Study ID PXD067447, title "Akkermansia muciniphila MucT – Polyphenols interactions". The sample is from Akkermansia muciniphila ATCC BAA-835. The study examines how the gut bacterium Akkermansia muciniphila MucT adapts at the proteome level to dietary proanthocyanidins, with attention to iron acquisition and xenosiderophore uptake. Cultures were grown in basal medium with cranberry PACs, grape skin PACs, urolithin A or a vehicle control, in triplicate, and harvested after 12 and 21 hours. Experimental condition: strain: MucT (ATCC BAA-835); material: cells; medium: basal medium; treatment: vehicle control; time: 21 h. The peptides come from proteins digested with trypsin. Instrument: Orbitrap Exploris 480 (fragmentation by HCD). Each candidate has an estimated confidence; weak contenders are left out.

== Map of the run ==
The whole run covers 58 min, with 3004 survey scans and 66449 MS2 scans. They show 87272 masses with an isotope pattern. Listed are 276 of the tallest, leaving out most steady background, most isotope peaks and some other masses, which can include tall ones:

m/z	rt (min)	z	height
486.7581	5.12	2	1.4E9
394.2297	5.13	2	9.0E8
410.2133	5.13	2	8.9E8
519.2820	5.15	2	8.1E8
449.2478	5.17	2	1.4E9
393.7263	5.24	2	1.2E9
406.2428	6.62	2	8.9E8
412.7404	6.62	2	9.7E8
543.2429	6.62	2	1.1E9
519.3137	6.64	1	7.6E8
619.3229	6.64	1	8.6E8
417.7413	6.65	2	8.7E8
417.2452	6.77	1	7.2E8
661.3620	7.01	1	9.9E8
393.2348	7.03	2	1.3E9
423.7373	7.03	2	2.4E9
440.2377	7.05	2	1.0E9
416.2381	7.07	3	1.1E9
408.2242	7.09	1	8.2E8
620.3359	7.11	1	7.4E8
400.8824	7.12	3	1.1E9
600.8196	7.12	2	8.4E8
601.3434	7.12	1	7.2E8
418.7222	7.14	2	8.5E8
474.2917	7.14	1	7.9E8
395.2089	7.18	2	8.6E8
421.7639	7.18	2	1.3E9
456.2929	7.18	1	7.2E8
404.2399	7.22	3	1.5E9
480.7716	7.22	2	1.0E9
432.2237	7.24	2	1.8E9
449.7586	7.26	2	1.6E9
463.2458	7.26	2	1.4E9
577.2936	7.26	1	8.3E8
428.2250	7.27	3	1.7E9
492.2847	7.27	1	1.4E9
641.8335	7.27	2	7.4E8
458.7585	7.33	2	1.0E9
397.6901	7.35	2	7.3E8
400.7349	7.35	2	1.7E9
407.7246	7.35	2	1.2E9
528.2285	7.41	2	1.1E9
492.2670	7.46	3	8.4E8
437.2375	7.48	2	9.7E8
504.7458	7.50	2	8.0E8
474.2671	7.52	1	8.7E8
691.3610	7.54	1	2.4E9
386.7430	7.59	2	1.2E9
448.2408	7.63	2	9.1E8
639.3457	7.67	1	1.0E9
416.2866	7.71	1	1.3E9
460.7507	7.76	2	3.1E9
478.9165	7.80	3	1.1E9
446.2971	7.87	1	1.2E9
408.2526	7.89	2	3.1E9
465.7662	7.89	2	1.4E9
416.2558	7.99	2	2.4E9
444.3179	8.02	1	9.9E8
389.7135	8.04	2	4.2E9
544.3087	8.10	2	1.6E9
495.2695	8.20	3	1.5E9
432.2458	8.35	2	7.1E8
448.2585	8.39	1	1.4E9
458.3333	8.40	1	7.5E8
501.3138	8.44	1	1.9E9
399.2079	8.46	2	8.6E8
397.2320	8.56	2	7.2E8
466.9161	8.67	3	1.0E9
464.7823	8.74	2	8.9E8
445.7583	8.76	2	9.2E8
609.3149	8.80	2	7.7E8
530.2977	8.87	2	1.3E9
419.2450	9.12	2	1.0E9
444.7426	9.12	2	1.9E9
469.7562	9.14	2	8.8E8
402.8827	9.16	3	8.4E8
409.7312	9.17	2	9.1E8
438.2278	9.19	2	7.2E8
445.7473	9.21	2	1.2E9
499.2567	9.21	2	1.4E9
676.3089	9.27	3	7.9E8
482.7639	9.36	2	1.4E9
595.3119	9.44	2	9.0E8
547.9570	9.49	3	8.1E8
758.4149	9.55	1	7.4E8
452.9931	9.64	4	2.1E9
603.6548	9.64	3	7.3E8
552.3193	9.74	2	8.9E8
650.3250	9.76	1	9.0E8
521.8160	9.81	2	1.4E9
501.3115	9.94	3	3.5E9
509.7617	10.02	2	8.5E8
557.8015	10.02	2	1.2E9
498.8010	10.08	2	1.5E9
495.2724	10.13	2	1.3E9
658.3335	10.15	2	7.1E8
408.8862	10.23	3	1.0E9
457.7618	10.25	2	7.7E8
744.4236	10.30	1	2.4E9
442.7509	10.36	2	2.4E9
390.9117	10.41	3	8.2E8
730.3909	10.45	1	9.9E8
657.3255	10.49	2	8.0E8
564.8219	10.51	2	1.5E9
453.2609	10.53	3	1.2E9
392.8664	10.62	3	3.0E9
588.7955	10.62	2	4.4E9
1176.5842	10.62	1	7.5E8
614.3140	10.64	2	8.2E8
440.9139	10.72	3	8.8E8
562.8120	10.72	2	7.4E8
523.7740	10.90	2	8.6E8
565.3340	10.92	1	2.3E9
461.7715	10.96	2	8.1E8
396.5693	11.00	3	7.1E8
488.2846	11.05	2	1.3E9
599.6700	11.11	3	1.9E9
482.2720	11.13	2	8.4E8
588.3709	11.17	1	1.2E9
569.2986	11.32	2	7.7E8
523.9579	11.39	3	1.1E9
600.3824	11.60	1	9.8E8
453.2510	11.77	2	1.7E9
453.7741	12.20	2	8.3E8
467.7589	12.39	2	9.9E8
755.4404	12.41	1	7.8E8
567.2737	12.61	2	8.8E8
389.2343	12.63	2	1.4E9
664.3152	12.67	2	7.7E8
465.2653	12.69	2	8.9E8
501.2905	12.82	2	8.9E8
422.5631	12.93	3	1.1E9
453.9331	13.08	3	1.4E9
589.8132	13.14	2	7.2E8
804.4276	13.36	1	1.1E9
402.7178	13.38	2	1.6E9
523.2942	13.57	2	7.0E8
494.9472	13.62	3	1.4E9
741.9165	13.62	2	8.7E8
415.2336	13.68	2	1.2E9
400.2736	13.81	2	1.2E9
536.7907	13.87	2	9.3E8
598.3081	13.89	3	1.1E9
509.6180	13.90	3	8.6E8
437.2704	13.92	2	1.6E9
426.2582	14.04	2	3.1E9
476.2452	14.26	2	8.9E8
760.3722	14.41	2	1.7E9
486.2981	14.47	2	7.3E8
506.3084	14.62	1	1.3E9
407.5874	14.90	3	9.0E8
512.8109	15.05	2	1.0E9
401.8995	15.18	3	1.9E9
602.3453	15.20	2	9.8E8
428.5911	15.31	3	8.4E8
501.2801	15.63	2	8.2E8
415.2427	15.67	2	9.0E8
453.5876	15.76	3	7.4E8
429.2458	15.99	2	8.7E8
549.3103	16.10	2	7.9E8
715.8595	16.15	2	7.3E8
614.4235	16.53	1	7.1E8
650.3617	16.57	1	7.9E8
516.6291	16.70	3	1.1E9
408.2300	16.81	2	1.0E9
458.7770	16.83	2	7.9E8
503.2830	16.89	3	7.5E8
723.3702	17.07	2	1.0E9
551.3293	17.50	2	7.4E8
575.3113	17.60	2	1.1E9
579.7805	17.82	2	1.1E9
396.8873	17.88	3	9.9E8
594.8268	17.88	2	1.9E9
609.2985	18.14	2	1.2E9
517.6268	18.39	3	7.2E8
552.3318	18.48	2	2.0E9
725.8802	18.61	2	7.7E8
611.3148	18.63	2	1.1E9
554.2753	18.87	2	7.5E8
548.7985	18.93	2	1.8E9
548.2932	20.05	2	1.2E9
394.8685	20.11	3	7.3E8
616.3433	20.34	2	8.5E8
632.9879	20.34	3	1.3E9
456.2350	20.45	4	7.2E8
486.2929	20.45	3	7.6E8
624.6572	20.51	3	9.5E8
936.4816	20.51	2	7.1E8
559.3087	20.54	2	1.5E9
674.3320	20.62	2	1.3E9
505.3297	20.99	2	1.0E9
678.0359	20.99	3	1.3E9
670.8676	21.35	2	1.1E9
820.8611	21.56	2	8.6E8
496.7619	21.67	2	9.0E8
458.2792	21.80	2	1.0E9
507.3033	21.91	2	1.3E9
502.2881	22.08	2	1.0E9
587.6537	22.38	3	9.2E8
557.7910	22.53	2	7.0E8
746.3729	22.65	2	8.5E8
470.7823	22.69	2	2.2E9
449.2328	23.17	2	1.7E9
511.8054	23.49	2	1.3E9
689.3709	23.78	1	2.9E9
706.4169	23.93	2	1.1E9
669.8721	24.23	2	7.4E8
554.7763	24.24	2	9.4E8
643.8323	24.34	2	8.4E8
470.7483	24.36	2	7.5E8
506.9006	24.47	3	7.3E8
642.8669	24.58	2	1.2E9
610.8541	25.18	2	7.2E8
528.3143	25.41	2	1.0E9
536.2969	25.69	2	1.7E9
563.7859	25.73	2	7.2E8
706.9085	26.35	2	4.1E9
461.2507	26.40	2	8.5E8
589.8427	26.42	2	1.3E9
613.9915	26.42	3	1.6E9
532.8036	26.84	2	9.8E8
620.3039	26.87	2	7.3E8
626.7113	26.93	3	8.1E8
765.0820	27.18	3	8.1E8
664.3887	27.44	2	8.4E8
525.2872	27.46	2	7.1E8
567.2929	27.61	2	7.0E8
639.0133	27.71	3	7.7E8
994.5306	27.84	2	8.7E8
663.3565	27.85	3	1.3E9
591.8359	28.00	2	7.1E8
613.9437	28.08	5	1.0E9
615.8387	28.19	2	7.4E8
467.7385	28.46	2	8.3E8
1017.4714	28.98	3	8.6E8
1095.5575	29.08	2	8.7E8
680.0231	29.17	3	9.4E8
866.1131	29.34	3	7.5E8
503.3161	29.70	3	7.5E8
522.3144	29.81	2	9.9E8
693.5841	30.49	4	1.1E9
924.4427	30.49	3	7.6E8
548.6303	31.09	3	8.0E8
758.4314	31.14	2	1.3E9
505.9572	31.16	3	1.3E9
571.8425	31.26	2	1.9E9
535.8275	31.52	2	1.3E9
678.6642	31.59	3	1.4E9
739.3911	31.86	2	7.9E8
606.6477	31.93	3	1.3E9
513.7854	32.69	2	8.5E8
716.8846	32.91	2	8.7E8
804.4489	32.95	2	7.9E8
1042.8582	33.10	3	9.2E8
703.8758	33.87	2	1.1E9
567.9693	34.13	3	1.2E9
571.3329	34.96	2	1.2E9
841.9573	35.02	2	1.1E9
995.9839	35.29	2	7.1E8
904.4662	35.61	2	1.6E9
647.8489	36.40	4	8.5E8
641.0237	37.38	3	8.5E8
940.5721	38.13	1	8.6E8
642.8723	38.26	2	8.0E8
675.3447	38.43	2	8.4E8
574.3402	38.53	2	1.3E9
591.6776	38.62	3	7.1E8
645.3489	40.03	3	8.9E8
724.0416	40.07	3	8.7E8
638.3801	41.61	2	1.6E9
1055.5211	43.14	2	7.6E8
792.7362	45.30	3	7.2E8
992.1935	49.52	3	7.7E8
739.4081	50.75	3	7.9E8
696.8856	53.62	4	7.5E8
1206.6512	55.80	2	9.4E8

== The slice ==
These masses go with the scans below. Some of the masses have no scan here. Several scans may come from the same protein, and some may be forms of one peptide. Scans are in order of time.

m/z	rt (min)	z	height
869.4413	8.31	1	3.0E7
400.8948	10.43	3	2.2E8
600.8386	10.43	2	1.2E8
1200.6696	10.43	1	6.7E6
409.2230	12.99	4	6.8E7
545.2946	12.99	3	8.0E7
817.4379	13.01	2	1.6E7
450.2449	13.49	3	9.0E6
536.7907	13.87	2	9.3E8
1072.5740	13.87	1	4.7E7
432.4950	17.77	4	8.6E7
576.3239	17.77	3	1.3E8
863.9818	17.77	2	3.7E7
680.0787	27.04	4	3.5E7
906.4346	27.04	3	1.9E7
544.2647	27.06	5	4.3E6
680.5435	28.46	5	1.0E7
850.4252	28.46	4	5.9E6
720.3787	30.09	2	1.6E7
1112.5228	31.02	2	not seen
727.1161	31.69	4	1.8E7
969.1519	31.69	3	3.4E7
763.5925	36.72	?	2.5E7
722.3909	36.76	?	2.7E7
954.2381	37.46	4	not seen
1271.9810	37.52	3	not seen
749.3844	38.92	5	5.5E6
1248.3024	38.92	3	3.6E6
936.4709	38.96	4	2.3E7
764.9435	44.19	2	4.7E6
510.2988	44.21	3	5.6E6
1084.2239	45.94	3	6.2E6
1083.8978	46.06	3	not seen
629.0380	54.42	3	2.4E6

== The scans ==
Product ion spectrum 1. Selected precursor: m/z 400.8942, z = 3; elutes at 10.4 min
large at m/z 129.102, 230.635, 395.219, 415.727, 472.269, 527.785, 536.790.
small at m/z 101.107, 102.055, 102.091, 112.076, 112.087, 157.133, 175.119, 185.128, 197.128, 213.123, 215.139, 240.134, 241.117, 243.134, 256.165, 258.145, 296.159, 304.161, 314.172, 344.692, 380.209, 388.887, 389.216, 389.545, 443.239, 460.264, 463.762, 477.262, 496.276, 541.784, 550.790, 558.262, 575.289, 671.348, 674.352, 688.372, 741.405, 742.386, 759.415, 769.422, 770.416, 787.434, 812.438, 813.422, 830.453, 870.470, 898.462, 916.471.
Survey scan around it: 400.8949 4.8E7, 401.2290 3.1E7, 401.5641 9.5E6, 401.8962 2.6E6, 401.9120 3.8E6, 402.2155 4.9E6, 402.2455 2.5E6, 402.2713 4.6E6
Putative peptide: KELAALDRER 0.99
Protein: Small ribosomal subunit protein uS2 (rpsB, B2UPX6)
Peak assignments:
a1: 101.11
immonium E: 102.06
immonium R-NH3: 112.09
int. LA-CO: 157.13
y1: 175.12
int. LA: 185.13
b4-NH3++: 213.12
int. EL-CO: 215.14
y3++: 230.64
b2-H2O: 240.13
b2-NH3: 241.12
int. EL: 243.13
int. LAA: 256.17
b2: 258.15
int. ELA-H2O: 296.16
y2: 304.16
int. ELA: 314.17
y5++: 344.69
y6++: 380.21
parent-NH3+++: 395.22
y7++: 415.73
y3-NH3: 443.24
y3: 460.26
y8++: 472.27
b5-NH3: 496.28
y9-H2O++: 527.79
y9++: 536.79
y4-NH3: 558.26
y4: 575.29
y5-NH3: 671.35
y5: 688.37
y6-NH3: 742.39
y6: 759.42
y7-H2O: 812.44
y7-NH3: 813.42
y7: 830.45

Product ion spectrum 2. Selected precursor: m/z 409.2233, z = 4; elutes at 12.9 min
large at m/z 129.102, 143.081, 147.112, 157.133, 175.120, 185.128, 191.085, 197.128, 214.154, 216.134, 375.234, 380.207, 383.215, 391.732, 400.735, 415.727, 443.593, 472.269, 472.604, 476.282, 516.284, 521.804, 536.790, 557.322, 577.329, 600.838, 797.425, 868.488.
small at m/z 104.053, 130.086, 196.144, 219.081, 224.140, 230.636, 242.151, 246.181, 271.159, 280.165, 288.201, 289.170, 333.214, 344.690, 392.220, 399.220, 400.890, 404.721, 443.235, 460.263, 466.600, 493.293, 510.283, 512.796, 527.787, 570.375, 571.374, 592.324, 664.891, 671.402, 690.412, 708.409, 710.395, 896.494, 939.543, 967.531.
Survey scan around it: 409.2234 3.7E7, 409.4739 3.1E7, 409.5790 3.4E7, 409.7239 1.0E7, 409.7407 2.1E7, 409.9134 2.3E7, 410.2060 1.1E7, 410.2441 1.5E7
Relative to scan 1, this peptide measures about 433.20 Da heavier. Recurring here: that scan's y1, y3, y3++, y5++, y6++, y7++, y8++ and y9++.
Putative peptide: SMSKKELAALDRER 0.99
Protein: Small ribosomal subunit protein uS2 (rpsB, B2UPX6)
Peak assignments:
immonium M: 104.05
y1: 175.12
a2: 191.09
b2: 219.08
y3++: 230.64
y5++: 344.69
y6++: 380.21
y10+++: 400.89
parent-H2O++++: 404.72
y7++: 415.73
y3-NH3: 443.24
y11+++: 443.59
y3: 460.26
y8++: 472.27
y12+++: 472.60
y13+++: 516.28
y9-H2O++: 527.79
y9++: 536.79
y10-NH3++: 592.32
y10++: 600.84
y11++: 664.89
y12++: 708.41
Probable co-eluting peptide: QLTTSIR, charge 2, m/z 409.74; its peaks: b2 242.15, y2 288.20, y3 375.23, y4 476.28, y5 577.33, y6 690.41

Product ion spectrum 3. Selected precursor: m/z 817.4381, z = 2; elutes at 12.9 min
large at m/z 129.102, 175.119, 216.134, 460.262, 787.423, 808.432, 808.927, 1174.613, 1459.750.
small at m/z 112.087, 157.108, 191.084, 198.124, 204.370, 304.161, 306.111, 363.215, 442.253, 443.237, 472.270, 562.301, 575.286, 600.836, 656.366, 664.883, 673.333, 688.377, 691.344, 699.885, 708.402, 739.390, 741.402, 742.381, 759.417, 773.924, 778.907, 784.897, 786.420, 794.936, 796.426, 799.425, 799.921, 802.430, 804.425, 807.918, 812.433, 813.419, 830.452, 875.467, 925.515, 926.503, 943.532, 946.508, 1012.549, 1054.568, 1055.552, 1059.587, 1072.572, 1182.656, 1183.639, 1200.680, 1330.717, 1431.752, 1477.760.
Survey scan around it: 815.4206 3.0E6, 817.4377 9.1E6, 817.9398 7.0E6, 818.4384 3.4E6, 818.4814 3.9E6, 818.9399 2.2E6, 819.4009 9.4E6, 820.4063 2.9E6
The same neutral mass as scan 2, at another charge and at about the same time. The peaks in common include that scan's y1, y3, y8++, y10++, y11++ and y12++.
Putative peptide: SMSKKELAALDRER 0.99
Protein: Small ribosomal subunit protein uS2 (rpsB, B2UPX6)
Peak assignments:
immonium R-NH3: 112.09
y1-H2O: 157.11
y1: 175.12
a2: 191.08
int. SK-H2O: 198.12
int. SK: 216.13
y2: 304.16
b3: 306.11
y3-H2O: 442.25
y3-NH3: 443.24
y3: 460.26
y8++: 472.27
b5: 562.30
y4: 575.29
y10++: 600.84
y11-NH3++: 656.37
y11++: 664.88
b6-H2O: 673.33
y5: 688.38
b6: 691.34
y12-NH3++: 699.89
y12++: 708.40
y6-H2O: 741.40
y6-NH3: 742.38
y6: 759.42
y13++: 773.92
b7-H2O: 786.42
b7: 804.43
parent-H2O++: 808.43
parent-NH3++: 808.93
y7-H2O: 812.43
y7-NH3: 813.42
y7: 830.45
b8: 875.47
y8-H2O: 925.52
y8-NH3: 926.50
y8: 943.53
b9: 946.51
y9-H2O: 1054.57
y9-NH3: 1055.55
b10: 1059.59
y9: 1072.57
b11: 1174.61
y10-H2O: 1182.66
y10-NH3: 1183.64
y10: 1200.68
b12: 1330.72
b13: 1459.75

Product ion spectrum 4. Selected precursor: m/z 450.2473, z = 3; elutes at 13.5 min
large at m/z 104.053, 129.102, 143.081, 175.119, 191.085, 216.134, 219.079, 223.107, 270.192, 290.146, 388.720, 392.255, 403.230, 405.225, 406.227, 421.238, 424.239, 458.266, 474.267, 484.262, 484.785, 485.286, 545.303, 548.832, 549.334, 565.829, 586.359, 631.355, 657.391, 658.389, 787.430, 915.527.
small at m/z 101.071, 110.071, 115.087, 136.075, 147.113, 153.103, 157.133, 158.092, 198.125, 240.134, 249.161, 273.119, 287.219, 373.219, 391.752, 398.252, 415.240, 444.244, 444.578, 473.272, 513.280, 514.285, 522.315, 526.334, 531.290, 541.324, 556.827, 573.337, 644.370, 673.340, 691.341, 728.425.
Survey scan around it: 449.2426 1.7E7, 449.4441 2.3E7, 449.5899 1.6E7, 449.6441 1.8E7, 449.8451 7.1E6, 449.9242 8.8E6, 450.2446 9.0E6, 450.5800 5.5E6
Compared with scan 3, the neutral mass is about 285.14 Da lighter. Shared peaks include scan 3's b6 and y1. Shifted by that mass: that scan's y4 to 290.15 (y2 here), y5 to 403.23 (y3 here), y6 to 474.27 (y4 here), y7 to 545.30 (y5 here), y8 to 658.39 (y6 here).
Putative peptide: SMSKKELAALDR 0.99
Protein: Small ribosomal subunit protein uS2 (rpsB, B2UPX6)
Peak assignments:
immonium M: 104.05
int. AA-CO: 115.09
int. AA: 143.08
y1-NH3: 158.09
y1: 175.12
a2: 191.09
int. SK-H2O: 198.13
int. SK: 216.13
b2: 219.08
y2-NH3: 273.12
y2: 290.15
y3: 403.23
y11+++: 421.24
parent-H2O+++: 444.24
parent-H2O+++ M+1: 444.58
y8++: 458.27
int. SKKE: 473.27
y4: 474.27
y9++: 522.32
y5: 545.30
y10-H2O++: 556.83
y10++: 565.83
y11++: 631.36
y6: 658.39
b6-H2O: 673.34
b6: 691.34
y7: 787.43
y8: 915.53

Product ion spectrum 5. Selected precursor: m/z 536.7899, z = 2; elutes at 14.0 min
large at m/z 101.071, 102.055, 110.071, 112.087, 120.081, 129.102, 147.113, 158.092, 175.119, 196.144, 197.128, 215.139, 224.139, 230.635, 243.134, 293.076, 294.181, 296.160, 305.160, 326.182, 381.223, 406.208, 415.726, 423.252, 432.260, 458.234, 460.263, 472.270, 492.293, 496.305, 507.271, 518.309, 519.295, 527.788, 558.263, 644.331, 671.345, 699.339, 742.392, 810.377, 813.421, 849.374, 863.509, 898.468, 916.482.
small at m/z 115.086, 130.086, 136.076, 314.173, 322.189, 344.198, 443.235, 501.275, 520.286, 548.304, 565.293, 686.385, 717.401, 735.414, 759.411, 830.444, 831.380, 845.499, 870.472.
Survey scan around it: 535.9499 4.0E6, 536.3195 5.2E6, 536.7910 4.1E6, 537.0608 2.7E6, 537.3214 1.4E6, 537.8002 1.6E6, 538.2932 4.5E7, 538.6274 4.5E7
Compared with scan 1, this peptide measures about 128.10 Da lighter. Shared peaks include scan 1's y1, y3, y6, y7, y7++ and y8++.
Putative peptide: ELAALDRER 0.99
Protein: Small ribosomal subunit protein uS2 (rpsB, B2UPX6)
Peak assignments:
a1: 102.06
immonium R-NH3: 112.09
y1-NH3: 158.09
y1: 175.12
a2: 215.14
b2: 243.13
b3-H2O: 296.16
b3: 314.17
y7++: 415.73
y3-NH3: 443.24
y3: 460.26
y8++: 472.27
parent-H2O++: 527.79
y4-NH3: 558.26
y5-NH3: 671.35
y6: 759.41
y7-NH3: 813.42
y7: 830.44
a8: 870.47
b8: 898.47

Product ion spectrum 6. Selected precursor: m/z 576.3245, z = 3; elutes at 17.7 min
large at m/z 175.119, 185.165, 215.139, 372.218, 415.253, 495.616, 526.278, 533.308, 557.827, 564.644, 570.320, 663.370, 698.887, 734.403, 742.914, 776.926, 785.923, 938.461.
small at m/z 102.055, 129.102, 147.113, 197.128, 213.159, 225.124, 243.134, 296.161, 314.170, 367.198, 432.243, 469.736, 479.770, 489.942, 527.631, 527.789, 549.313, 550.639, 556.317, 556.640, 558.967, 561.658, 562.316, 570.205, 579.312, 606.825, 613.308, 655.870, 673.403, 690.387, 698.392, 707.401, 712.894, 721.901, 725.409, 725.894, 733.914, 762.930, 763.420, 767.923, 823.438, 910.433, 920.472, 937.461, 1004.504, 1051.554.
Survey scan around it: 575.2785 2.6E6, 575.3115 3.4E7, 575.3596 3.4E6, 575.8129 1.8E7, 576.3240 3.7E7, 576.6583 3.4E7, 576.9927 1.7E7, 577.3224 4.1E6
Relative to scan 5, this peptide measures about 654.39 Da heavier. Shared peaks include that scan's b2, b3 and y1. Shifted by that mass, divided by the ion's charge: scan 5's y7++ to 742.91 (y12++ here).
Putative peptide: ELAALDRERQKLER 0.99
Protein: Small ribosomal subunit protein uS2 (rpsB, B2UPX6)
Peak assignments:
a1: 102.06
y1: 175.12
a2: 215.14
b2-H2O: 225.12
b2: 243.13
b3-H2O: 296.16
b3: 314.17
b4-H2O: 367.20
y6++: 415.25
y7++: 479.77
y12+++: 495.62
b9++: 527.79
y13+++: 533.31
y8-NH3++: 549.31
y8++: 557.83
parent-H2O+++: 570.32
y9-NH3++: 606.83
b6: 613.31
b11++: 655.87
y10-NH3++: 663.37
y5: 673.40
y11-H2O++: 698.39
y11-NH3++: 698.89
y11++: 707.40
y12-H2O++: 733.91
y12-NH3++: 734.40
y12++: 742.91
b13-H2O++: 767.92
b13++: 776.93

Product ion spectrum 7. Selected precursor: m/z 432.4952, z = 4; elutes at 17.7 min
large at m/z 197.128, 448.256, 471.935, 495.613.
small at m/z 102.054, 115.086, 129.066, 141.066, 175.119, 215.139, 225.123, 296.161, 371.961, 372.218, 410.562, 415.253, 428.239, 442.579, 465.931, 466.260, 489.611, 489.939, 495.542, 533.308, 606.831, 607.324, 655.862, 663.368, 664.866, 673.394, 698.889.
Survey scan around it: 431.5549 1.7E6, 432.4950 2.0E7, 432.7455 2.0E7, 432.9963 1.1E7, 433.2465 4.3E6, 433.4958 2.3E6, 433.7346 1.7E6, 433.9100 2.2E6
Same neutral mass as scan 6, in a different charge state and at about the same time. Recurring here: scan 6's b11++, y1, y5, y6++, y12+++ and y13+++.
Putative peptide: ELAALDRERQKLER 0.99
Protein: Small ribosomal subunit protein uS2 (rpsB, B2UPX6)
Peak assignments:
a1: 102.05
y1: 175.12
a2: 215.14
b2-H2O: 225.12
b3-H2O: 296.16
y12++++: 371.96
y8+++: 372.22
y9+++: 410.56
y6++: 415.25
parent-NH3++++: 428.24
y10+++: 448.26
y11+++: 471.94
y12+++: 495.61
y13+++: 533.31
b11++: 655.86
y10-NH3++: 663.37
y5: 673.39
y11-NH3++: 698.89

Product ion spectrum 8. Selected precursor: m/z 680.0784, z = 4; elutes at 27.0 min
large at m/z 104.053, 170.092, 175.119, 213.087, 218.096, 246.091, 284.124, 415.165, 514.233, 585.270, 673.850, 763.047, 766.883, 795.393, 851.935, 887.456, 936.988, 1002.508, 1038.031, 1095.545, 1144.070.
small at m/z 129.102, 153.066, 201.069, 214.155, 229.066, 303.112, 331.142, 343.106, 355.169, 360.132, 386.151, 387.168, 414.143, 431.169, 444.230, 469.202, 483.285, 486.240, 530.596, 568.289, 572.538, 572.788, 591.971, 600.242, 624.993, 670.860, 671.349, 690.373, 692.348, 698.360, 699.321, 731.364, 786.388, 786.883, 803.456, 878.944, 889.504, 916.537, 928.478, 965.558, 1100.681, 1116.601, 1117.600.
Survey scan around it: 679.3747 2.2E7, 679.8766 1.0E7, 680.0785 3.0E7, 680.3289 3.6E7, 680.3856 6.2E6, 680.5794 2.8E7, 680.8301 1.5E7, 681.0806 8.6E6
Putative peptide: NMGGAPDAMVAIGADHEDIAIREAHR 0.99
Protein: Small ribosomal subunit protein uS2 (rpsB, B2UPX6)
Peak assignments:
immonium M: 104.05
y1: 175.12
int. PD: 213.09
a2: 218.10
b2-NH3: 229.07
b2: 246.09
int. APD: 284.12
b3: 303.11
b4-NH3: 343.11
b4: 360.13
b5-NH3: 414.14
int. PDAM: 415.17
b5: 431.17
y8++: 483.29
int. PDAMV: 514.23
y14+++: 530.60
y15+++: 568.29
int. PDAMVA: 585.27
y16+++: 591.97
y17+++: 624.99
y11++: 673.85
y19+++: 692.35
y12++: 731.36
y21+++: 763.05
y13++: 766.88
y14-H2O++: 786.39
y14-NH3++: 786.88
y14++: 795.39
y15++: 851.94
y16-NH3++: 878.94
y16++: 887.46
y17-NH3++: 928.48
y17++: 936.99
y8: 965.56
y18++: 1002.51
y19++: 1038.03
y20++: 1095.55
y21++: 1144.07

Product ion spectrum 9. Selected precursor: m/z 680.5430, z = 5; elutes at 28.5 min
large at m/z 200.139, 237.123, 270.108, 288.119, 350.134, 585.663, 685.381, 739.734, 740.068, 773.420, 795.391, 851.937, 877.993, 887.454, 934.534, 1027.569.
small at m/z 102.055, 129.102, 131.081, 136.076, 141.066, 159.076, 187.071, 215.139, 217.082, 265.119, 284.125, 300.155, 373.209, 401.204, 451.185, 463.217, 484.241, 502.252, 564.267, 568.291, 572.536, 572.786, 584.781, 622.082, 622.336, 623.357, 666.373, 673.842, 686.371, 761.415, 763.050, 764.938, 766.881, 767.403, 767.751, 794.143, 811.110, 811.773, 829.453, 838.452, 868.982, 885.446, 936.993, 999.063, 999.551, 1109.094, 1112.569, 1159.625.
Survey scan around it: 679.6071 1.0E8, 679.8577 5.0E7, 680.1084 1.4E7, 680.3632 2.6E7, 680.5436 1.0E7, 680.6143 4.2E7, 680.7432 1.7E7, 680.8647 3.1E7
Against scan 8, this peptide measures about 681.39 Da heavier. Shared peaks include that scan's y11++, y13++, y14++, y15++, y15+++, y16++, y17++ and y21+++. Moved by the same mass: scan 8's b5 to 1112.57 (b11 here).
Putative peptide: NLQGIRNMGGAPDAMVAIGADHEDIAIREAHR 0.60
Protein: Small ribosomal subunit protein uS2 (rpsB, B2UPX6), if the peptide is right
Peak assignments:
immonium E: 102.06
a2: 200.14
b9-NH3++: 484.24
y15+++: 568.29
y11++: 673.84
y21+++: 763.05
y13++: 766.88
y14++: 795.39
y15++: 851.94
y16++: 887.45
y17++: 936.99
b11: 1112.57

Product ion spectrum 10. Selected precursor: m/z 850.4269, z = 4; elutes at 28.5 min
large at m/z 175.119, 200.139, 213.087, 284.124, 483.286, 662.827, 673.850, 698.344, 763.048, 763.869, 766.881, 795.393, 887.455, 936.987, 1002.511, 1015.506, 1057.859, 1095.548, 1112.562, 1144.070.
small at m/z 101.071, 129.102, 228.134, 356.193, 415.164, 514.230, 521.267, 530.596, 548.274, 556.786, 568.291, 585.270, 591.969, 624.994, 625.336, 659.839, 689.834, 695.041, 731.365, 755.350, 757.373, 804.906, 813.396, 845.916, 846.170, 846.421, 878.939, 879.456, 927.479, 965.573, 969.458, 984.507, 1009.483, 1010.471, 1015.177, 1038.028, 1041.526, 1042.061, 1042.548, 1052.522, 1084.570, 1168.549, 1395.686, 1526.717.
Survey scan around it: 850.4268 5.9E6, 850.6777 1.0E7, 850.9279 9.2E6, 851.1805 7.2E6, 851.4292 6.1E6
Compared with scan 8, this peptide measures about 681.39 Da heavier. Recurring here: scan 8's y16++, y16+++, y17++, y17+++, y18++, y19++, y21++ and y21+++. Shifted by that mass: that scan's b2 to 927.48 (b8 here), b3 to 984.51 (b9 here), b4 to 1041.53 (b10 here), b5 to 1112.56 (b11 here).
Putative peptide: NLQGIRNMGGAPDAMVAIGADHEDIAIREAHR 0.99
Protein: Small ribosomal subunit protein uS2 (rpsB, B2UPX6)
Peak assignments:
immonium Q: 101.07
y1: 175.12
a2: 200.14
int. PD: 213.09
b2: 228.13
int. APD: 284.12
b3: 356.19
int. PDAM: 415.16
y8++: 483.29
int. PDAMV: 514.23
b10++: 521.27
y14+++: 530.60
b11-NH3++: 548.27
b11++: 556.79
y15+++: 568.29
int. PDAMVA: 585.27
y16+++: 591.97
y17+++: 624.99
b13++: 662.83
y11++: 673.85
b14-NH3++: 689.83
b14++: 698.34
y12++: 731.37
b15-NH3++: 755.35
y21+++: 763.05
b15++: 763.87
y13++: 766.88
y14++: 795.39
b16++: 813.40
parent-H2O++++: 845.92
parent-NH3++++: 846.17
parent-NH3++++ M+1: 846.42
y16-NH3++: 878.94
y16++: 887.46
b8: 927.48
y17++: 936.99
y8: 965.57
b9: 984.51
y18++: 1002.51
y29+++: 1015.18
y29+++ M+1: 1015.51
y19++: 1038.03
b10: 1041.53
y30+++: 1057.86
a11: 1084.57
b11: 1112.56
y21++: 1144.07
b14: 1395.69
b15: 1526.72

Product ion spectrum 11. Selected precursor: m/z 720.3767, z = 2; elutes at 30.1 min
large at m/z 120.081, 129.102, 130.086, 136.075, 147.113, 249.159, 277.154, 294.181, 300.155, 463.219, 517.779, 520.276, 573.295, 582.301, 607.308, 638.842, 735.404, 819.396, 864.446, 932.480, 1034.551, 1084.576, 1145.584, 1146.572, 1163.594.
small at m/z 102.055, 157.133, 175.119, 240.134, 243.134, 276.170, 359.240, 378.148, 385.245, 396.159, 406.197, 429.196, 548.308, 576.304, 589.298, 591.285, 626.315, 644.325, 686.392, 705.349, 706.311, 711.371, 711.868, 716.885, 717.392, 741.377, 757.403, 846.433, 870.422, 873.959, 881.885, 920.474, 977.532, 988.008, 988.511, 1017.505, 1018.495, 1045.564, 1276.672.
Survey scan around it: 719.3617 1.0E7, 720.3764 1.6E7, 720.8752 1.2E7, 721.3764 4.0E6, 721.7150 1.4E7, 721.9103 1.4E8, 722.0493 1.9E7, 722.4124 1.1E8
Putative peptide: YLEGIEKSPEFK 0.99
Protein: Small ribosomal subunit protein uS2 (rpsB, B2UPX6)
Peak assignments:
immonium E: 102.06
immonium F: 120.08
y1-H2O: 129.10
y1-NH3: 130.09
immonium Y: 136.08
y1: 147.11
int. LE: 243.13
a2: 249.16
y2-H2O: 276.17
b2: 277.15
y2: 294.18
int. LEG: 300.16
b3: 406.20
int. EGIE: 429.20
b4: 463.22
y9++: 517.78
y4: 520.28
a5: 548.31
y10-H2O++: 573.30
b5: 576.30
y10++: 582.30
y5-H2O: 589.30
y5: 607.31
y11++: 638.84
b6: 705.35
parent-H2O++: 711.37
parent-H2O++ M+1: 711.87
y6-H2O: 717.39
y6: 735.40
y7-H2O: 846.43
y7: 864.45
b8: 920.47
y8: 977.53
y9: 1034.55
y10-H2O: 1145.58
b10: 1146.57
y10: 1163.59
y11: 1276.67

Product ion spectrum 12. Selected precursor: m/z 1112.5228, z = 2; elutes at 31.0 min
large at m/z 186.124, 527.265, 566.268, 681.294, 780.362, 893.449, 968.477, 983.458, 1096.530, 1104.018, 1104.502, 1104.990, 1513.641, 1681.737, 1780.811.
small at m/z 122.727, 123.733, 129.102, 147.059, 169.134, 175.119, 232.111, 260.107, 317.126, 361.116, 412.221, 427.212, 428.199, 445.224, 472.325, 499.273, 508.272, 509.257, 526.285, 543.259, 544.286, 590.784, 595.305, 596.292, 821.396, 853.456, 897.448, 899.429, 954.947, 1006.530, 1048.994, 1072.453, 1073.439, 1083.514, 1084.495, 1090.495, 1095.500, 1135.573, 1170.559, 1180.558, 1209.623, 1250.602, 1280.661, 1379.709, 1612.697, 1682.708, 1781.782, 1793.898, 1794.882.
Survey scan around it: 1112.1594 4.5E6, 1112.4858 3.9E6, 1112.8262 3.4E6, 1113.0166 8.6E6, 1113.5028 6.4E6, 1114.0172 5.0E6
Putative peptide: NMGGAPDAMVAIGADHEDIAIR 0.90
Protein: Small ribosomal subunit protein uS2 (rpsB, B2UPX6)
Peak assignments:
y1: 175.12
y4: 472.33
y7: 853.46
y17++: 897.45
y8: 968.48
y10: 1096.53
parent-NH3++: 1104.02
y11: 1209.62
y12: 1280.66
y13: 1379.71
y17: 1793.90

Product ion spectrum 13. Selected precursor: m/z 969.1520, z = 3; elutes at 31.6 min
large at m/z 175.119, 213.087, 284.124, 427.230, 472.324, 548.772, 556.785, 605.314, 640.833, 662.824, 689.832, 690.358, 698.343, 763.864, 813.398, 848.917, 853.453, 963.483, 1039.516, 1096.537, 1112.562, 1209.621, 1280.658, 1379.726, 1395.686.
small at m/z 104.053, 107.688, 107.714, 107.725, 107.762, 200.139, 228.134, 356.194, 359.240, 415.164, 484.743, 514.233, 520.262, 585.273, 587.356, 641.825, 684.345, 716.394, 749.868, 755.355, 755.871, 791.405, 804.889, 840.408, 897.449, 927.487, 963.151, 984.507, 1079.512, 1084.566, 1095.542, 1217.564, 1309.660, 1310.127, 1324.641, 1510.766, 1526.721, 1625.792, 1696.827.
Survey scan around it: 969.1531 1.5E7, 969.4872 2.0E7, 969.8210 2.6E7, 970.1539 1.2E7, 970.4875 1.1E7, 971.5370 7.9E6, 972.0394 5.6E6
Against scan 10, the neutral mass is about 493.24 Da lighter. The peaks in common include that scan's b11++, b13++, b14, b14++, b15, b15++, b16++ and y1. Moved by the same mass, divided by the ion's charge: scan 10's y8 to 472.32 (y4 here), y11++ to 427.23 (y7++ here), y12++ to 484.74 (y8++ here), y13++ to 520.26 (y9++ here), y14++ to 548.77 (y10++ here).
Putative peptide: NLQGIRNMGGAPDAMVAIGADHEDIAIR 0.99
Protein: Small ribosomal subunit protein uS2 (rpsB, B2UPX6)
Peak assignments:
immonium M: 104.05
y1: 175.12
a2: 200.14
int. PD: 213.09
b2: 228.13
int. APD: 284.12
b3: 356.19
y3: 359.24
int. PDAM: 415.16
y7++: 427.23
y4: 472.32
y8++: 484.74
int. PDAMV: 514.23
y9++: 520.26
y10++: 548.77
b11++: 556.79
int. PDAMVA: 585.27
y5: 587.36
b12++: 605.31
y12++: 640.83
b13++: 662.82
b14-NH3++: 689.83
b14++: 698.34
y6: 716.39
b15-NH3++: 755.36
b15++: 763.86
y15++: 791.41
b16-NH3++: 804.89
b16++: 813.40
b17-NH3++: 840.41
b17++: 848.92
y7: 853.45
y17++: 897.45
b8: 927.49
parent-H2O+++: 963.15
parent-NH3+++: 963.48
b9: 984.51
y9: 1039.52
y10-NH3: 1079.51
a11: 1084.57
y10: 1096.54
b11: 1112.56
b12: 1209.62
b24++: 1217.56
y12: 1280.66
b13: 1324.64
y13: 1379.73
b14: 1395.69
y14: 1510.77
b15: 1526.72
b16: 1625.79
b17: 1696.83

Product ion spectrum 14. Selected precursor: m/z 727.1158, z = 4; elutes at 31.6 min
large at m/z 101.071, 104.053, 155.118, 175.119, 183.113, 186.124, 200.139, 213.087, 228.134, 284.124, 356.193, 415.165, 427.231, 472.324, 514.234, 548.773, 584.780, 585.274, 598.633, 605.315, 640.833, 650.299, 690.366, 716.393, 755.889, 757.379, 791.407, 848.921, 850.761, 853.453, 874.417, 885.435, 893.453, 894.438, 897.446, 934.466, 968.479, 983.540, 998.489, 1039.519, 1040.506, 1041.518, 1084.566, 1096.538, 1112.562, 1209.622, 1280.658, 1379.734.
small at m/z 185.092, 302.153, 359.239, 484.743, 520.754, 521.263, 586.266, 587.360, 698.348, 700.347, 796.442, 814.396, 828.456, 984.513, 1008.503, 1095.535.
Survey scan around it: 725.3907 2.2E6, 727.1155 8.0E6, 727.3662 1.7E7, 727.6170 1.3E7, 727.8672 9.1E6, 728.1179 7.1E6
The same neutral mass as scan 13, at another charge and at about the same time. Recurring here: scan 13's y9, y10, y10++, y12, y12++, y13, y15++ and y17++.
Putative peptide: NLQGIRNMGGAPDAMVAIGADHEDIAIR 0.99
Protein: Small ribosomal subunit protein uS2 (rpsB, B2UPX6)
Peak assignments:
immonium Q: 101.07
immonium M: 104.05
y1: 175.12
int. PD-CO: 185.09
a2: 200.14
int. PD: 213.09
b2: 228.13
int. APD: 284.12
int. AMV: 302.15
b3: 356.19
y3: 359.24
int. PDAM: 415.17
y7++: 427.23
y4: 472.32
y8++: 484.74
int. PDAMV: 514.23
b10++: 521.26
y10++: 548.77
int. PDAMVA: 585.27
y17+++: 598.63
b12++: 605.32
y12++: 640.83
y13++: 690.37
b14++: 698.35
y6: 716.39
y14++: 755.89
y15++: 791.41
b7: 796.44
b17++: 848.92
y25+++: 850.76
y7: 853.45
y17++: 897.45
y8: 968.48
b9: 984.51
y9: 1039.52
b10: 1041.52
a11: 1084.57
b22++: 1095.54
y10: 1096.54
b11: 1112.56
b12: 1209.62
y12: 1280.66
y13: 1379.73

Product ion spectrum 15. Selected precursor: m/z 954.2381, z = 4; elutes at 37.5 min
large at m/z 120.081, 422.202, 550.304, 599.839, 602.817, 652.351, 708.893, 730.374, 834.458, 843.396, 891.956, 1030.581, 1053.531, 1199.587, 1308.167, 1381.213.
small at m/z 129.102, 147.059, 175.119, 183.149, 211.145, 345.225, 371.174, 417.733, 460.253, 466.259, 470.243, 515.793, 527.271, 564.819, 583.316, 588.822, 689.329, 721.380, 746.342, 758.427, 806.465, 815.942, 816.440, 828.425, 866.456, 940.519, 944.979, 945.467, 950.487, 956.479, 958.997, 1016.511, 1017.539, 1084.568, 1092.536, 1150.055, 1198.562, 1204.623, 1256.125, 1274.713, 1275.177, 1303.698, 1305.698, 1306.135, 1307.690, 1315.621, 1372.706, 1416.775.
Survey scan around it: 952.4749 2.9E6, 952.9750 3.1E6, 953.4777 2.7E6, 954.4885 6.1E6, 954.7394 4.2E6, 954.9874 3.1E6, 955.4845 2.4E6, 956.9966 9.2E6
Putative peptide: EAHRLNIPVC[Propionamide]VLVDTNADPKEIDFPIPGNDDAVR 0.90
Protein: Small ribosomal subunit protein uS2 (rpsB, B2UPX6)
Peak assignments:
immonium F: 120.08
y1: 175.12
int. IP-CO: 183.15
int. IP: 211.15
y3: 345.23
int. PVC[Propionamide]: 371.17
b7++: 417.73
y8++: 422.20
y4: 460.25
b8++: 466.26
int. PVC[Propionamide]V: 470.24
b9++: 515.79
y10++: 527.27
b10++: 602.82
b11++: 652.35
y6: 689.33
b12++: 708.89
b6: 721.38
int. PKEIDF: 730.37
y7: 746.34
b13++: 758.43
a7: 806.47
b14++: 815.94
b7-H2O: 816.44
b7: 834.46
y8: 843.40
b15++: 866.46
y16++: 891.96
b17-NH3++: 950.49
y9: 956.48
b17++: 959.00
b18++: 1016.51
b9: 1030.58
y10: 1053.53
y20++: 1092.54
y21++: 1150.06
y22++: 1199.59
b10: 1204.62
y23++: 1256.13
b11: 1303.70
y12: 1315.62
b24++: 1381.21
b12: 1416.78

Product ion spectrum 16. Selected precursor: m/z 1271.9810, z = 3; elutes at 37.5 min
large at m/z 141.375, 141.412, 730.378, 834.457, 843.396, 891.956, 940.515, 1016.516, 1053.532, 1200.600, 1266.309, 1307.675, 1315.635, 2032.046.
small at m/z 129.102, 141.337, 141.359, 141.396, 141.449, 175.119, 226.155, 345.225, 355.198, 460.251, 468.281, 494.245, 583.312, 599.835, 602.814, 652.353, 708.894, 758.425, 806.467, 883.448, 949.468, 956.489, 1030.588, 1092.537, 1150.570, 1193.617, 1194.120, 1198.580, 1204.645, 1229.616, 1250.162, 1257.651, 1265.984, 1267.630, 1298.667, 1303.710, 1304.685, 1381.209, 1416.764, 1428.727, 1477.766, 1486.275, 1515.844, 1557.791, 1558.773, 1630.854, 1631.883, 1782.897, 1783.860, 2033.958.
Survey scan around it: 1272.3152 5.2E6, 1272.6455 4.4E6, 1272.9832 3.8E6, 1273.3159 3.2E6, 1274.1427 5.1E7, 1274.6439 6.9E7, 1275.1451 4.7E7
Same neutral mass as scan 15, in a different charge state and at about the same time. Recurring here: scan 15's y3, y4, y8, y9, y10, y12, y16++ and y20++.
Putative peptide: EAHRLNIPVC[Propionamide]VLVDTNADPKEIDFPIPGNDDAVR 0.90
Protein: Small ribosomal subunit protein uS2 (rpsB, B2UPX6)
Peak assignments:
y1: 175.12
int. PK: 226.16
y3: 345.23
int. PKE: 355.20
y4: 460.25
int. PKEI: 468.28
b4: 494.25
int. PKEID: 583.31
b10++: 602.81
b11++: 652.35
b12++: 708.89
int. PKEIDF: 730.38
b13++: 758.43
a7: 806.47
b7: 834.46
y8: 843.40
y16-NH3++: 883.45
y16++: 891.96
y17++: 949.47
y9: 956.49
b18++: 1016.52
b9: 1030.59
y10: 1053.53
y20++: 1092.54
b21++: 1193.62
b21++ M+1: 1194.12
y11: 1200.60
b10: 1204.65
b22++: 1250.16
parent-H2O+++: 1265.98
parent-NH3+++: 1266.31
b23-H2O++: 1298.67
b11: 1303.71
b23++: 1307.68
y12: 1315.64
b24++: 1381.21
b12: 1416.76
y13: 1428.73
b26-NH3++: 1477.77
b26++: 1486.28
b13: 1515.84
b14: 1630.85
y16: 1782.90
b18: 2032.05

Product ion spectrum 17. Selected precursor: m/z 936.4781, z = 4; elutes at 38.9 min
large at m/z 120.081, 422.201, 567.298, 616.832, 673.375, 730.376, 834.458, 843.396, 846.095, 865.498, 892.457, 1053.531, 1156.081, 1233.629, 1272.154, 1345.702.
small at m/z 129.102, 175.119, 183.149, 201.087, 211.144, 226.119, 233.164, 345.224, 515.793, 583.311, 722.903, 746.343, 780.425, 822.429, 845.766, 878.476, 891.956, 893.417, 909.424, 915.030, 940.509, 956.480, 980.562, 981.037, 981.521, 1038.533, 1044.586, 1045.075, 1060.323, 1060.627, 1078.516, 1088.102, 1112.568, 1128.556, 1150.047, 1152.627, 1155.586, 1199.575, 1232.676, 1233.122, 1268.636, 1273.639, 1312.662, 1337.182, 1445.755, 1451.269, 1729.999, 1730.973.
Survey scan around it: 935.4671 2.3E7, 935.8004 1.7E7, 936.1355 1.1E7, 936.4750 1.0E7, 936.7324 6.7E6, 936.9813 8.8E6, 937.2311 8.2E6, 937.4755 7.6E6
Relative to scan 16, this peptide measures about 71.04 Da lighter. Shared peaks include scan 16's b7, y1, y3, y8, y9, y10 and y16++. Moved by the same mass, divided by the ion's charge: scan 16's b10++ to 567.30, b11++ to 616.83, b12++ to 673.38, b13++ to 722.90, b23++ to 1272.15.
Putative peptide: EAHRLNIPVCVLVDTNADPKEIDFPIPGNDDAVR 0.90
Protein: Small ribosomal subunit protein uS2 (rpsB, B2UPX6)
Peak assignments:
immonium F: 120.08
y1: 175.12
int. IP-CO: 183.15
b2: 201.09
int. IP: 211.14
y3: 345.22
y8++: 422.20
b9++: 515.79
b10++: 567.30
int. PKEID: 583.31
b11++: 616.83
b12++: 673.38
b13++: 722.90
int. PKEIDF: 730.38
y7: 746.34
b14++: 780.43
b15-NH3++: 822.43
b7: 834.46
y8: 843.40
y16++: 891.96
y16++ M+1: 892.46
y9: 956.48
y10: 1053.53
y21++: 1150.05
y22++: 1199.58
b23++: 1272.15
b24-NH3++: 1337.18

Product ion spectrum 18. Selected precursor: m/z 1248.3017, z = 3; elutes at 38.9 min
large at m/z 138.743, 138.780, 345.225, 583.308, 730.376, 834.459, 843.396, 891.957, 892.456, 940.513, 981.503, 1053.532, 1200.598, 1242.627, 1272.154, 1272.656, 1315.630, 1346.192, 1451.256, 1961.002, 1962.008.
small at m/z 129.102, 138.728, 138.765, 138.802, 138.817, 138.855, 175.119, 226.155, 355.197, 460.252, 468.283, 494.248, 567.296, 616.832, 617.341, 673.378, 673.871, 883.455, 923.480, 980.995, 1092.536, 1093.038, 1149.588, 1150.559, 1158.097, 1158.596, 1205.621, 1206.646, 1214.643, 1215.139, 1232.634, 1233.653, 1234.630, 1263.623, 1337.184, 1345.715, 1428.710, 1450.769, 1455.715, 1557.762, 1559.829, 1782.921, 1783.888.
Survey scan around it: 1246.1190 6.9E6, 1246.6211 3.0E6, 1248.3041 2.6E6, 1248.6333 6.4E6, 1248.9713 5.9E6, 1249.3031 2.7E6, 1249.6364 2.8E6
Same neutral mass as scan 17, in a different charge state and at about the same time. Shared peaks include scan 17's b11++, b12++, b23++, y1, y3, y8, y10 and y16++.
Putative peptide: EAHRLNIPVCVLVDTNADPKEIDFPIPGNDDAVR 0.99
Protein: Small ribosomal subunit protein uS2 (rpsB, B2UPX6)
Peak assignments:
y1: 175.12
int. PK: 226.16
y3: 345.23
int. PKE: 355.20
y4: 460.25
int. PKEI: 468.28
b4: 494.25
b10++: 567.30
int. PKEID: 583.31
b11++: 616.83
b12++: 673.38
int. PKEIDF: 730.38
b7: 834.46
y8: 843.40
y16-NH3++: 883.46
y16++: 891.96
y16++ M+1: 892.46
b17++: 923.48
b18++: 981.00
b18++ M+1: 981.50
y10: 1053.53
y20++: 1092.54
y20++ M+1: 1093.04
b21-NH3++: 1149.59
b21++: 1158.10
b21++ M+1: 1158.60
y11: 1200.60
b22-H2O++: 1205.62
b22++: 1214.64
b22++ M+1: 1215.14
parent-NH3+++: 1242.63
b23-NH3++: 1263.62
b23++: 1272.15
b23++ M+1: 1272.66
y12: 1315.63
b24-NH3++: 1337.18
y13: 1428.71
b26++: 1450.77
y14: 1557.76
b14: 1559.83
y16: 1782.92
b18: 1961.00
b18 M+1: 1962.01

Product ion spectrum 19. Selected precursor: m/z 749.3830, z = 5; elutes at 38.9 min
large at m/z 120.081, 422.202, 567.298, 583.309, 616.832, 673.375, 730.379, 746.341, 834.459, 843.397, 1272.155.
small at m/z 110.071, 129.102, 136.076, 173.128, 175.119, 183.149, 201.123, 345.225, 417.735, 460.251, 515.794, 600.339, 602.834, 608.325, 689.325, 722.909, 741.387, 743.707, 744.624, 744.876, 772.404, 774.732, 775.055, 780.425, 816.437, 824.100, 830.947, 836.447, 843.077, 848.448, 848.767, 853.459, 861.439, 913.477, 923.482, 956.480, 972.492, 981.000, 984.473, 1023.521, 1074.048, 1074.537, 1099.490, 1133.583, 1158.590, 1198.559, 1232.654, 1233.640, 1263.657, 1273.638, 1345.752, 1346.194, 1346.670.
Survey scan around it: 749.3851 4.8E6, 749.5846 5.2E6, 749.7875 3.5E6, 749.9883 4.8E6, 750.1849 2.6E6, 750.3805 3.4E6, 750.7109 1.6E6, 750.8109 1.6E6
The same neutral mass as scan 18, in a different charge state and at about the same time. The peaks in common include scan 18's b12++, b17++, b18++, b23++, y1, y3, y4 and y8.
Putative peptide: EAHRLNIPVCVLVDTNADPKEIDFPIPGNDDAVR 0.99
Protein: Small ribosomal subunit protein uS2 (rpsB, B2UPX6)
Peak assignments:
immonium H: 110.07
immonium F: 120.08
y1: 175.12
y3: 345.23
b7++: 417.74
y8++: 422.20
y4: 460.25
b9++: 515.79
b10++: 567.30
int. PKEID: 583.31
b11-NH3++: 608.33
b11++: 616.83
b12++: 673.38
y6: 689.33
b13++: 722.91
int. PKEIDF: 730.38
y7: 746.34
b21+++: 772.40
b14++: 780.43
b7-H2O: 816.44
b15++: 830.95
b7: 834.46
y8: 843.40
b23+++: 848.45
b17++: 923.48
y9: 956.48
b18-NH3++: 972.49
b18++: 981.00
b10: 1133.58
b11: 1232.65
b23-NH3++: 1263.66
b23++: 1272.16
b12: 1345.75

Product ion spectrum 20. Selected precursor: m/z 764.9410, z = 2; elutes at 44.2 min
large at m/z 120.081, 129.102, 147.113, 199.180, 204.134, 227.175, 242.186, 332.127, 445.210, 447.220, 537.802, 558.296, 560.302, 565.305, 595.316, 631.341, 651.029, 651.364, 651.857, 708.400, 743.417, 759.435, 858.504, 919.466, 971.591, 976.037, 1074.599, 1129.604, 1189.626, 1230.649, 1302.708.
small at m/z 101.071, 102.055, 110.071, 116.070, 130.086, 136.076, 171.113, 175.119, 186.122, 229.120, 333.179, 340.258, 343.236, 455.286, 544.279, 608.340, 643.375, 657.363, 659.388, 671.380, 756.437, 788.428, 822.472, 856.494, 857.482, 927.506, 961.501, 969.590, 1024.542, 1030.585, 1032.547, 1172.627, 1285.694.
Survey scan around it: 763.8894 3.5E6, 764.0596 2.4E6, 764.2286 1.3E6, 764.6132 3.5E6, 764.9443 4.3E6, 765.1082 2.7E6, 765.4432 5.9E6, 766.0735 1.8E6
Putative peptide: LILDCIVKAINEGK 0.99
Protein: Small ribosomal subunit protein uS2 (rpsB, B2UPX6)
Peak assignments:
immonium E: 102.06
y1-H2O: 129.10
y1-NH3: 130.09
y1: 147.11
y2-H2O: 186.12
a2: 199.18
y2: 204.13
b2: 227.18
int. LD: 229.12
int. LDC: 332.13
y3: 333.18
b3: 340.26
int. ILDC: 445.21
y4: 447.22
b4: 455.29
y10++: 537.80
b5: 558.30
y5: 560.30
y11++: 595.32
y6: 631.34
y12++: 651.86
b6: 671.38
y13++: 708.40
y7: 759.44
y8: 858.50
y9: 971.59
y10: 1074.60
y11: 1189.63
y12: 1302.71

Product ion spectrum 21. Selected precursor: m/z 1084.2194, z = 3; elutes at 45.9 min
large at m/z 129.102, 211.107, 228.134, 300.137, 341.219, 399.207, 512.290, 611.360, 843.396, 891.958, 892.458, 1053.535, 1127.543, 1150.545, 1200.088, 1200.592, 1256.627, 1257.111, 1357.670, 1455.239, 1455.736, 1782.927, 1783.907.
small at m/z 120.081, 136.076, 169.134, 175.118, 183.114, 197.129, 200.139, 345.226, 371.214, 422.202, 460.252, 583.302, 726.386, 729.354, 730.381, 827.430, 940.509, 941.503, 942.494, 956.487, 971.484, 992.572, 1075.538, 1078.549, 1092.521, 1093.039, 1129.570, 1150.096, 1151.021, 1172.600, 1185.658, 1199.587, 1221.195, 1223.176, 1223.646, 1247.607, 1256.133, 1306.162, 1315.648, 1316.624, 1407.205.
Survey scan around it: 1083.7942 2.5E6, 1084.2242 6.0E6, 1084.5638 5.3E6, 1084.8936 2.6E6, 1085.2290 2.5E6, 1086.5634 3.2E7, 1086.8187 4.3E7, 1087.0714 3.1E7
Against scan 19, the neutral mass is about 492.24 Da lighter. Recurring here: scan 19's y1, y3, y4, y8, y8++ and y9.
Putative peptide: LNIPVCVLVDTN[Deamidated]ADPKEIDFPIPGNDDAVR 0.80
Protein: Small ribosomal subunit protein uS2 (rpsB, B2UPX6), if the peptide is right
Peak assignments:
immonium F: 120.08
int. PV-CO: 169.13
y1: 175.12
int. PV: 197.13
a2: 200.14
b2-NH3: 211.11
b2: 228.13
b3: 341.22
y3: 345.23
int. PVCV: 399.21
y8++: 422.20
y4: 460.25
int. PVCVL: 512.29
int. PVCVLV: 611.36
int. PKEIDF: 730.38
y8: 843.40
y16++: 891.96
y16++ M+1: 892.46
y9: 956.49
y10: 1053.54
parent-NH3+++: 1078.55
y20++: 1093.04
y21++: 1150.55
y22++: 1200.09
y11: 1200.59
y23-H2O++: 1247.61
y23++: 1256.63
y24++: 1306.16
y12: 1315.65
y25++: 1357.67
y26++: 1407.21
y27++: 1455.74
y16: 1782.93

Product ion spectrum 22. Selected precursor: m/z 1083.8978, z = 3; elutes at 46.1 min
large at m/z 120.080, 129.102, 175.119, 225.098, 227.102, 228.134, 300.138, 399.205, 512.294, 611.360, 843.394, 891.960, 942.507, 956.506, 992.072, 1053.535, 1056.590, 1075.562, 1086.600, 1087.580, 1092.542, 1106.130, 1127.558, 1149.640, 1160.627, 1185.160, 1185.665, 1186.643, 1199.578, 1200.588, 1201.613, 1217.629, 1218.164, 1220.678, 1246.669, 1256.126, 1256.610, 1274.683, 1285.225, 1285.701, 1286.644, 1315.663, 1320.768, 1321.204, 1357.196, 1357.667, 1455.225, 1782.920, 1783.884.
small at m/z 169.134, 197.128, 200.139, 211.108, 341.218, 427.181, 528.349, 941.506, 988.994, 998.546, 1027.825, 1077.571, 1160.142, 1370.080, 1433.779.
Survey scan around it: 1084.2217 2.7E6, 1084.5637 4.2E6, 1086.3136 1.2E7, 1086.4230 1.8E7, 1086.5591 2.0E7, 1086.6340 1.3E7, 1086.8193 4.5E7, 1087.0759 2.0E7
Compared with scan 18, this peptide measures about 493.21 Da lighter. The peaks in common include that scan's y1, y8, y10, y11, y16, y16++ and y20++.
Putative peptide: LNIPVCVLVDTNADPKEIDFPIPGNDDAVR 0.90
Protein: Small ribosomal subunit protein uS2 (rpsB, B2UPX6)
Peak assignments:
immonium F: 120.08
y1: 175.12
a2: 200.14
b2-NH3: 211.11
b2: 228.13
int. PVC: 300.14
b3: 341.22
int. PVCV: 399.21
int. PVCVL: 512.29
int. PVCVLV: 611.36
y8: 843.39
y16++: 891.96
y10: 1053.54
y20++: 1092.54
b11-H2O: 1149.64
y22++: 1199.58
y11: 1200.59
y23++: 1256.13
y27++: 1455.23
y16: 1782.92

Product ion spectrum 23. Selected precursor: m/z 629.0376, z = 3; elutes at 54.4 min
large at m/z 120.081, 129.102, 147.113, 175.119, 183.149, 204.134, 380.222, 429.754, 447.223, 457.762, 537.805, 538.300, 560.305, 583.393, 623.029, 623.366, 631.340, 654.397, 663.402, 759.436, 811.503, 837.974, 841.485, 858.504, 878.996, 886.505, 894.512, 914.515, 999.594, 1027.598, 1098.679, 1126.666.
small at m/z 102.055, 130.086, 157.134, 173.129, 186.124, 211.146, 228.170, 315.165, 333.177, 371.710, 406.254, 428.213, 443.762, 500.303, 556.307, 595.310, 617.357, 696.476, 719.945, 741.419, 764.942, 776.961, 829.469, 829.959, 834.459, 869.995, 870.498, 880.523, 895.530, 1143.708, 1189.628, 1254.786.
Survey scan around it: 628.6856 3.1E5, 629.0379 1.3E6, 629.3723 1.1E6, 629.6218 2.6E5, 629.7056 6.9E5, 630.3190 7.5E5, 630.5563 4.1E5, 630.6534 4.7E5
Against scan 20, this peptide measures about 356.22 Da heavier. The peaks in common include that scan's y4, y5, y6, y7, y8, y10++, y11 and y11++. Moved by the same mass: that scan's b2 to 583.39 (b5 here), b3 to 696.48 (b6 here), b4 to 811.50 (b7 here), b5 to 914.52 (b8 here), b6 to 1027.60 (b9 here).
Putative peptide: SIRLILDCIVKAINEGK 0.99
Protein: Small ribosomal subunit protein uS2 (rpsB, B2UPX6)
Peak assignments:
immonium E: 102.06
y1-H2O: 129.10
y1-NH3: 130.09
y1: 147.11
a2: 173.13
y2-H2O: 186.12
y2: 204.13
int. VK: 228.17
y3-H2O: 315.17
y3: 333.18
y7-NH3++: 371.71
y7++: 380.22
b7++: 406.25
int. AINE: 428.21
y8++: 429.75
y4: 447.22
b8++: 457.76
y10++: 537.81
y5: 560.31
b5: 583.39
y11++: 595.31
parent-H2O+++: 623.03
parent-NH3+++: 623.37
y6: 631.34
b12-H2O++: 654.40
b12++: 663.40
b6: 696.48
b13++: 719.95
y7-H2O: 741.42
y7: 759.44
y14++: 764.94
b14++: 776.96
b7: 811.50
b15++: 841.49
y8: 858.50
b16++: 870.00
b16++ M+1: 870.50
b8: 914.52
b9: 1027.60
b10: 1126.67
y11: 1189.63

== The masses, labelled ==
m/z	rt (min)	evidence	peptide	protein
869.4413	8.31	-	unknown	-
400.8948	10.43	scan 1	KELAALDRER	rpsB
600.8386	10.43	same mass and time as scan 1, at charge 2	KELAALDRER	rpsB
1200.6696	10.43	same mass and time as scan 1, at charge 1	KELAALDRER	rpsB
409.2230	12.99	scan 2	SMSKKELAALDRER	rpsB
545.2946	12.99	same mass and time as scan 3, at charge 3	SMSKKELAALDRER	rpsB
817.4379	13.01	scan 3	SMSKKELAALDRER	rpsB
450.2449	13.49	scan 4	SMSKKELAALDR	rpsB
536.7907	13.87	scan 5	ELAALDRER	rpsB
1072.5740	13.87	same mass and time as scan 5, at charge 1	ELAALDRER	rpsB
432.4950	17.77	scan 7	ELAALDRERQKLER	rpsB
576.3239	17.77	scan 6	ELAALDRERQKLER	rpsB
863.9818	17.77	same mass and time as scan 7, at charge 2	ELAALDRERQKLER	rpsB
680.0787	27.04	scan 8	NMGGAPDAMVAIGADHEDIAIREAHR	rpsB
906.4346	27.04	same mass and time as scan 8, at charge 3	NMGGAPDAMVAIGADHEDIAIREAHR	rpsB
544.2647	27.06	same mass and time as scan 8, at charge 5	NMGGAPDAMVAIGADHEDIAIREAHR	rpsB
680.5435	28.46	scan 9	NLQGIRNMGGAPDAMVAIGADHEDIAIREAHR (uncertain)	rpsB, if the peptide is right
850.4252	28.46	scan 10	NLQGIRNMGGAPDAMVAIGADHEDIAIREAHR	rpsB
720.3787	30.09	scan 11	YLEGIEKSPEFK	rpsB
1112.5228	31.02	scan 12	NMGGAPDAMVAIGADHEDIAIR	rpsB
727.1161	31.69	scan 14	NLQGIRNMGGAPDAMVAIGADHEDIAIR	rpsB
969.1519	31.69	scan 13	NLQGIRNMGGAPDAMVAIGADHEDIAIR	rpsB
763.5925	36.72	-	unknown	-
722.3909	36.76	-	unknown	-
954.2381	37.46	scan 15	EAHRLNIPVC[Propionamide]VLVDTNADPKEIDFPIPGNDDAVR	rpsB
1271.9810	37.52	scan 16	EAHRLNIPVC[Propionamide]VLVDTNADPKEIDFPIPGNDDAVR	rpsB
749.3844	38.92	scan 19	EAHRLNIPVCVLVDTNADPKEIDFPIPGNDDAVR	rpsB
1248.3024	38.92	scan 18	EAHRLNIPVCVLVDTNADPKEIDFPIPGNDDAVR	rpsB
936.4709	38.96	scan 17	EAHRLNIPVCVLVDTNADPKEIDFPIPGNDDAVR	rpsB
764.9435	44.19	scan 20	LILDCIVKAINEGK	rpsB
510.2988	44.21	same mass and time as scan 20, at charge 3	LILDCIVKAINEGK	rpsB
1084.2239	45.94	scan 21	LNIPVCVLVDTN[Deamidated]ADPKEIDFPIPGNDDAVR (uncertain)	rpsB, if the peptide is right
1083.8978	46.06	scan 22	LNIPVCVLVDTNADPKEIDFPIPGNDDAVR	rpsB
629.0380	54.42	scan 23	SIRLILDCIVKAINEGK	rpsB

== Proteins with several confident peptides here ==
- Scans 1, 2, 3, 4, 5, 6, 7, 8, 10, 11, 12, 13, 14, 15, 16, 17, 18, 19, 20, 22 and 23: 14 peptides of Small ribosomal subunit protein uS2 (rpsB, B2UPX6). These scans cover residues 116-225 of its 231 residues. Scans 9 and 21 may belong here too.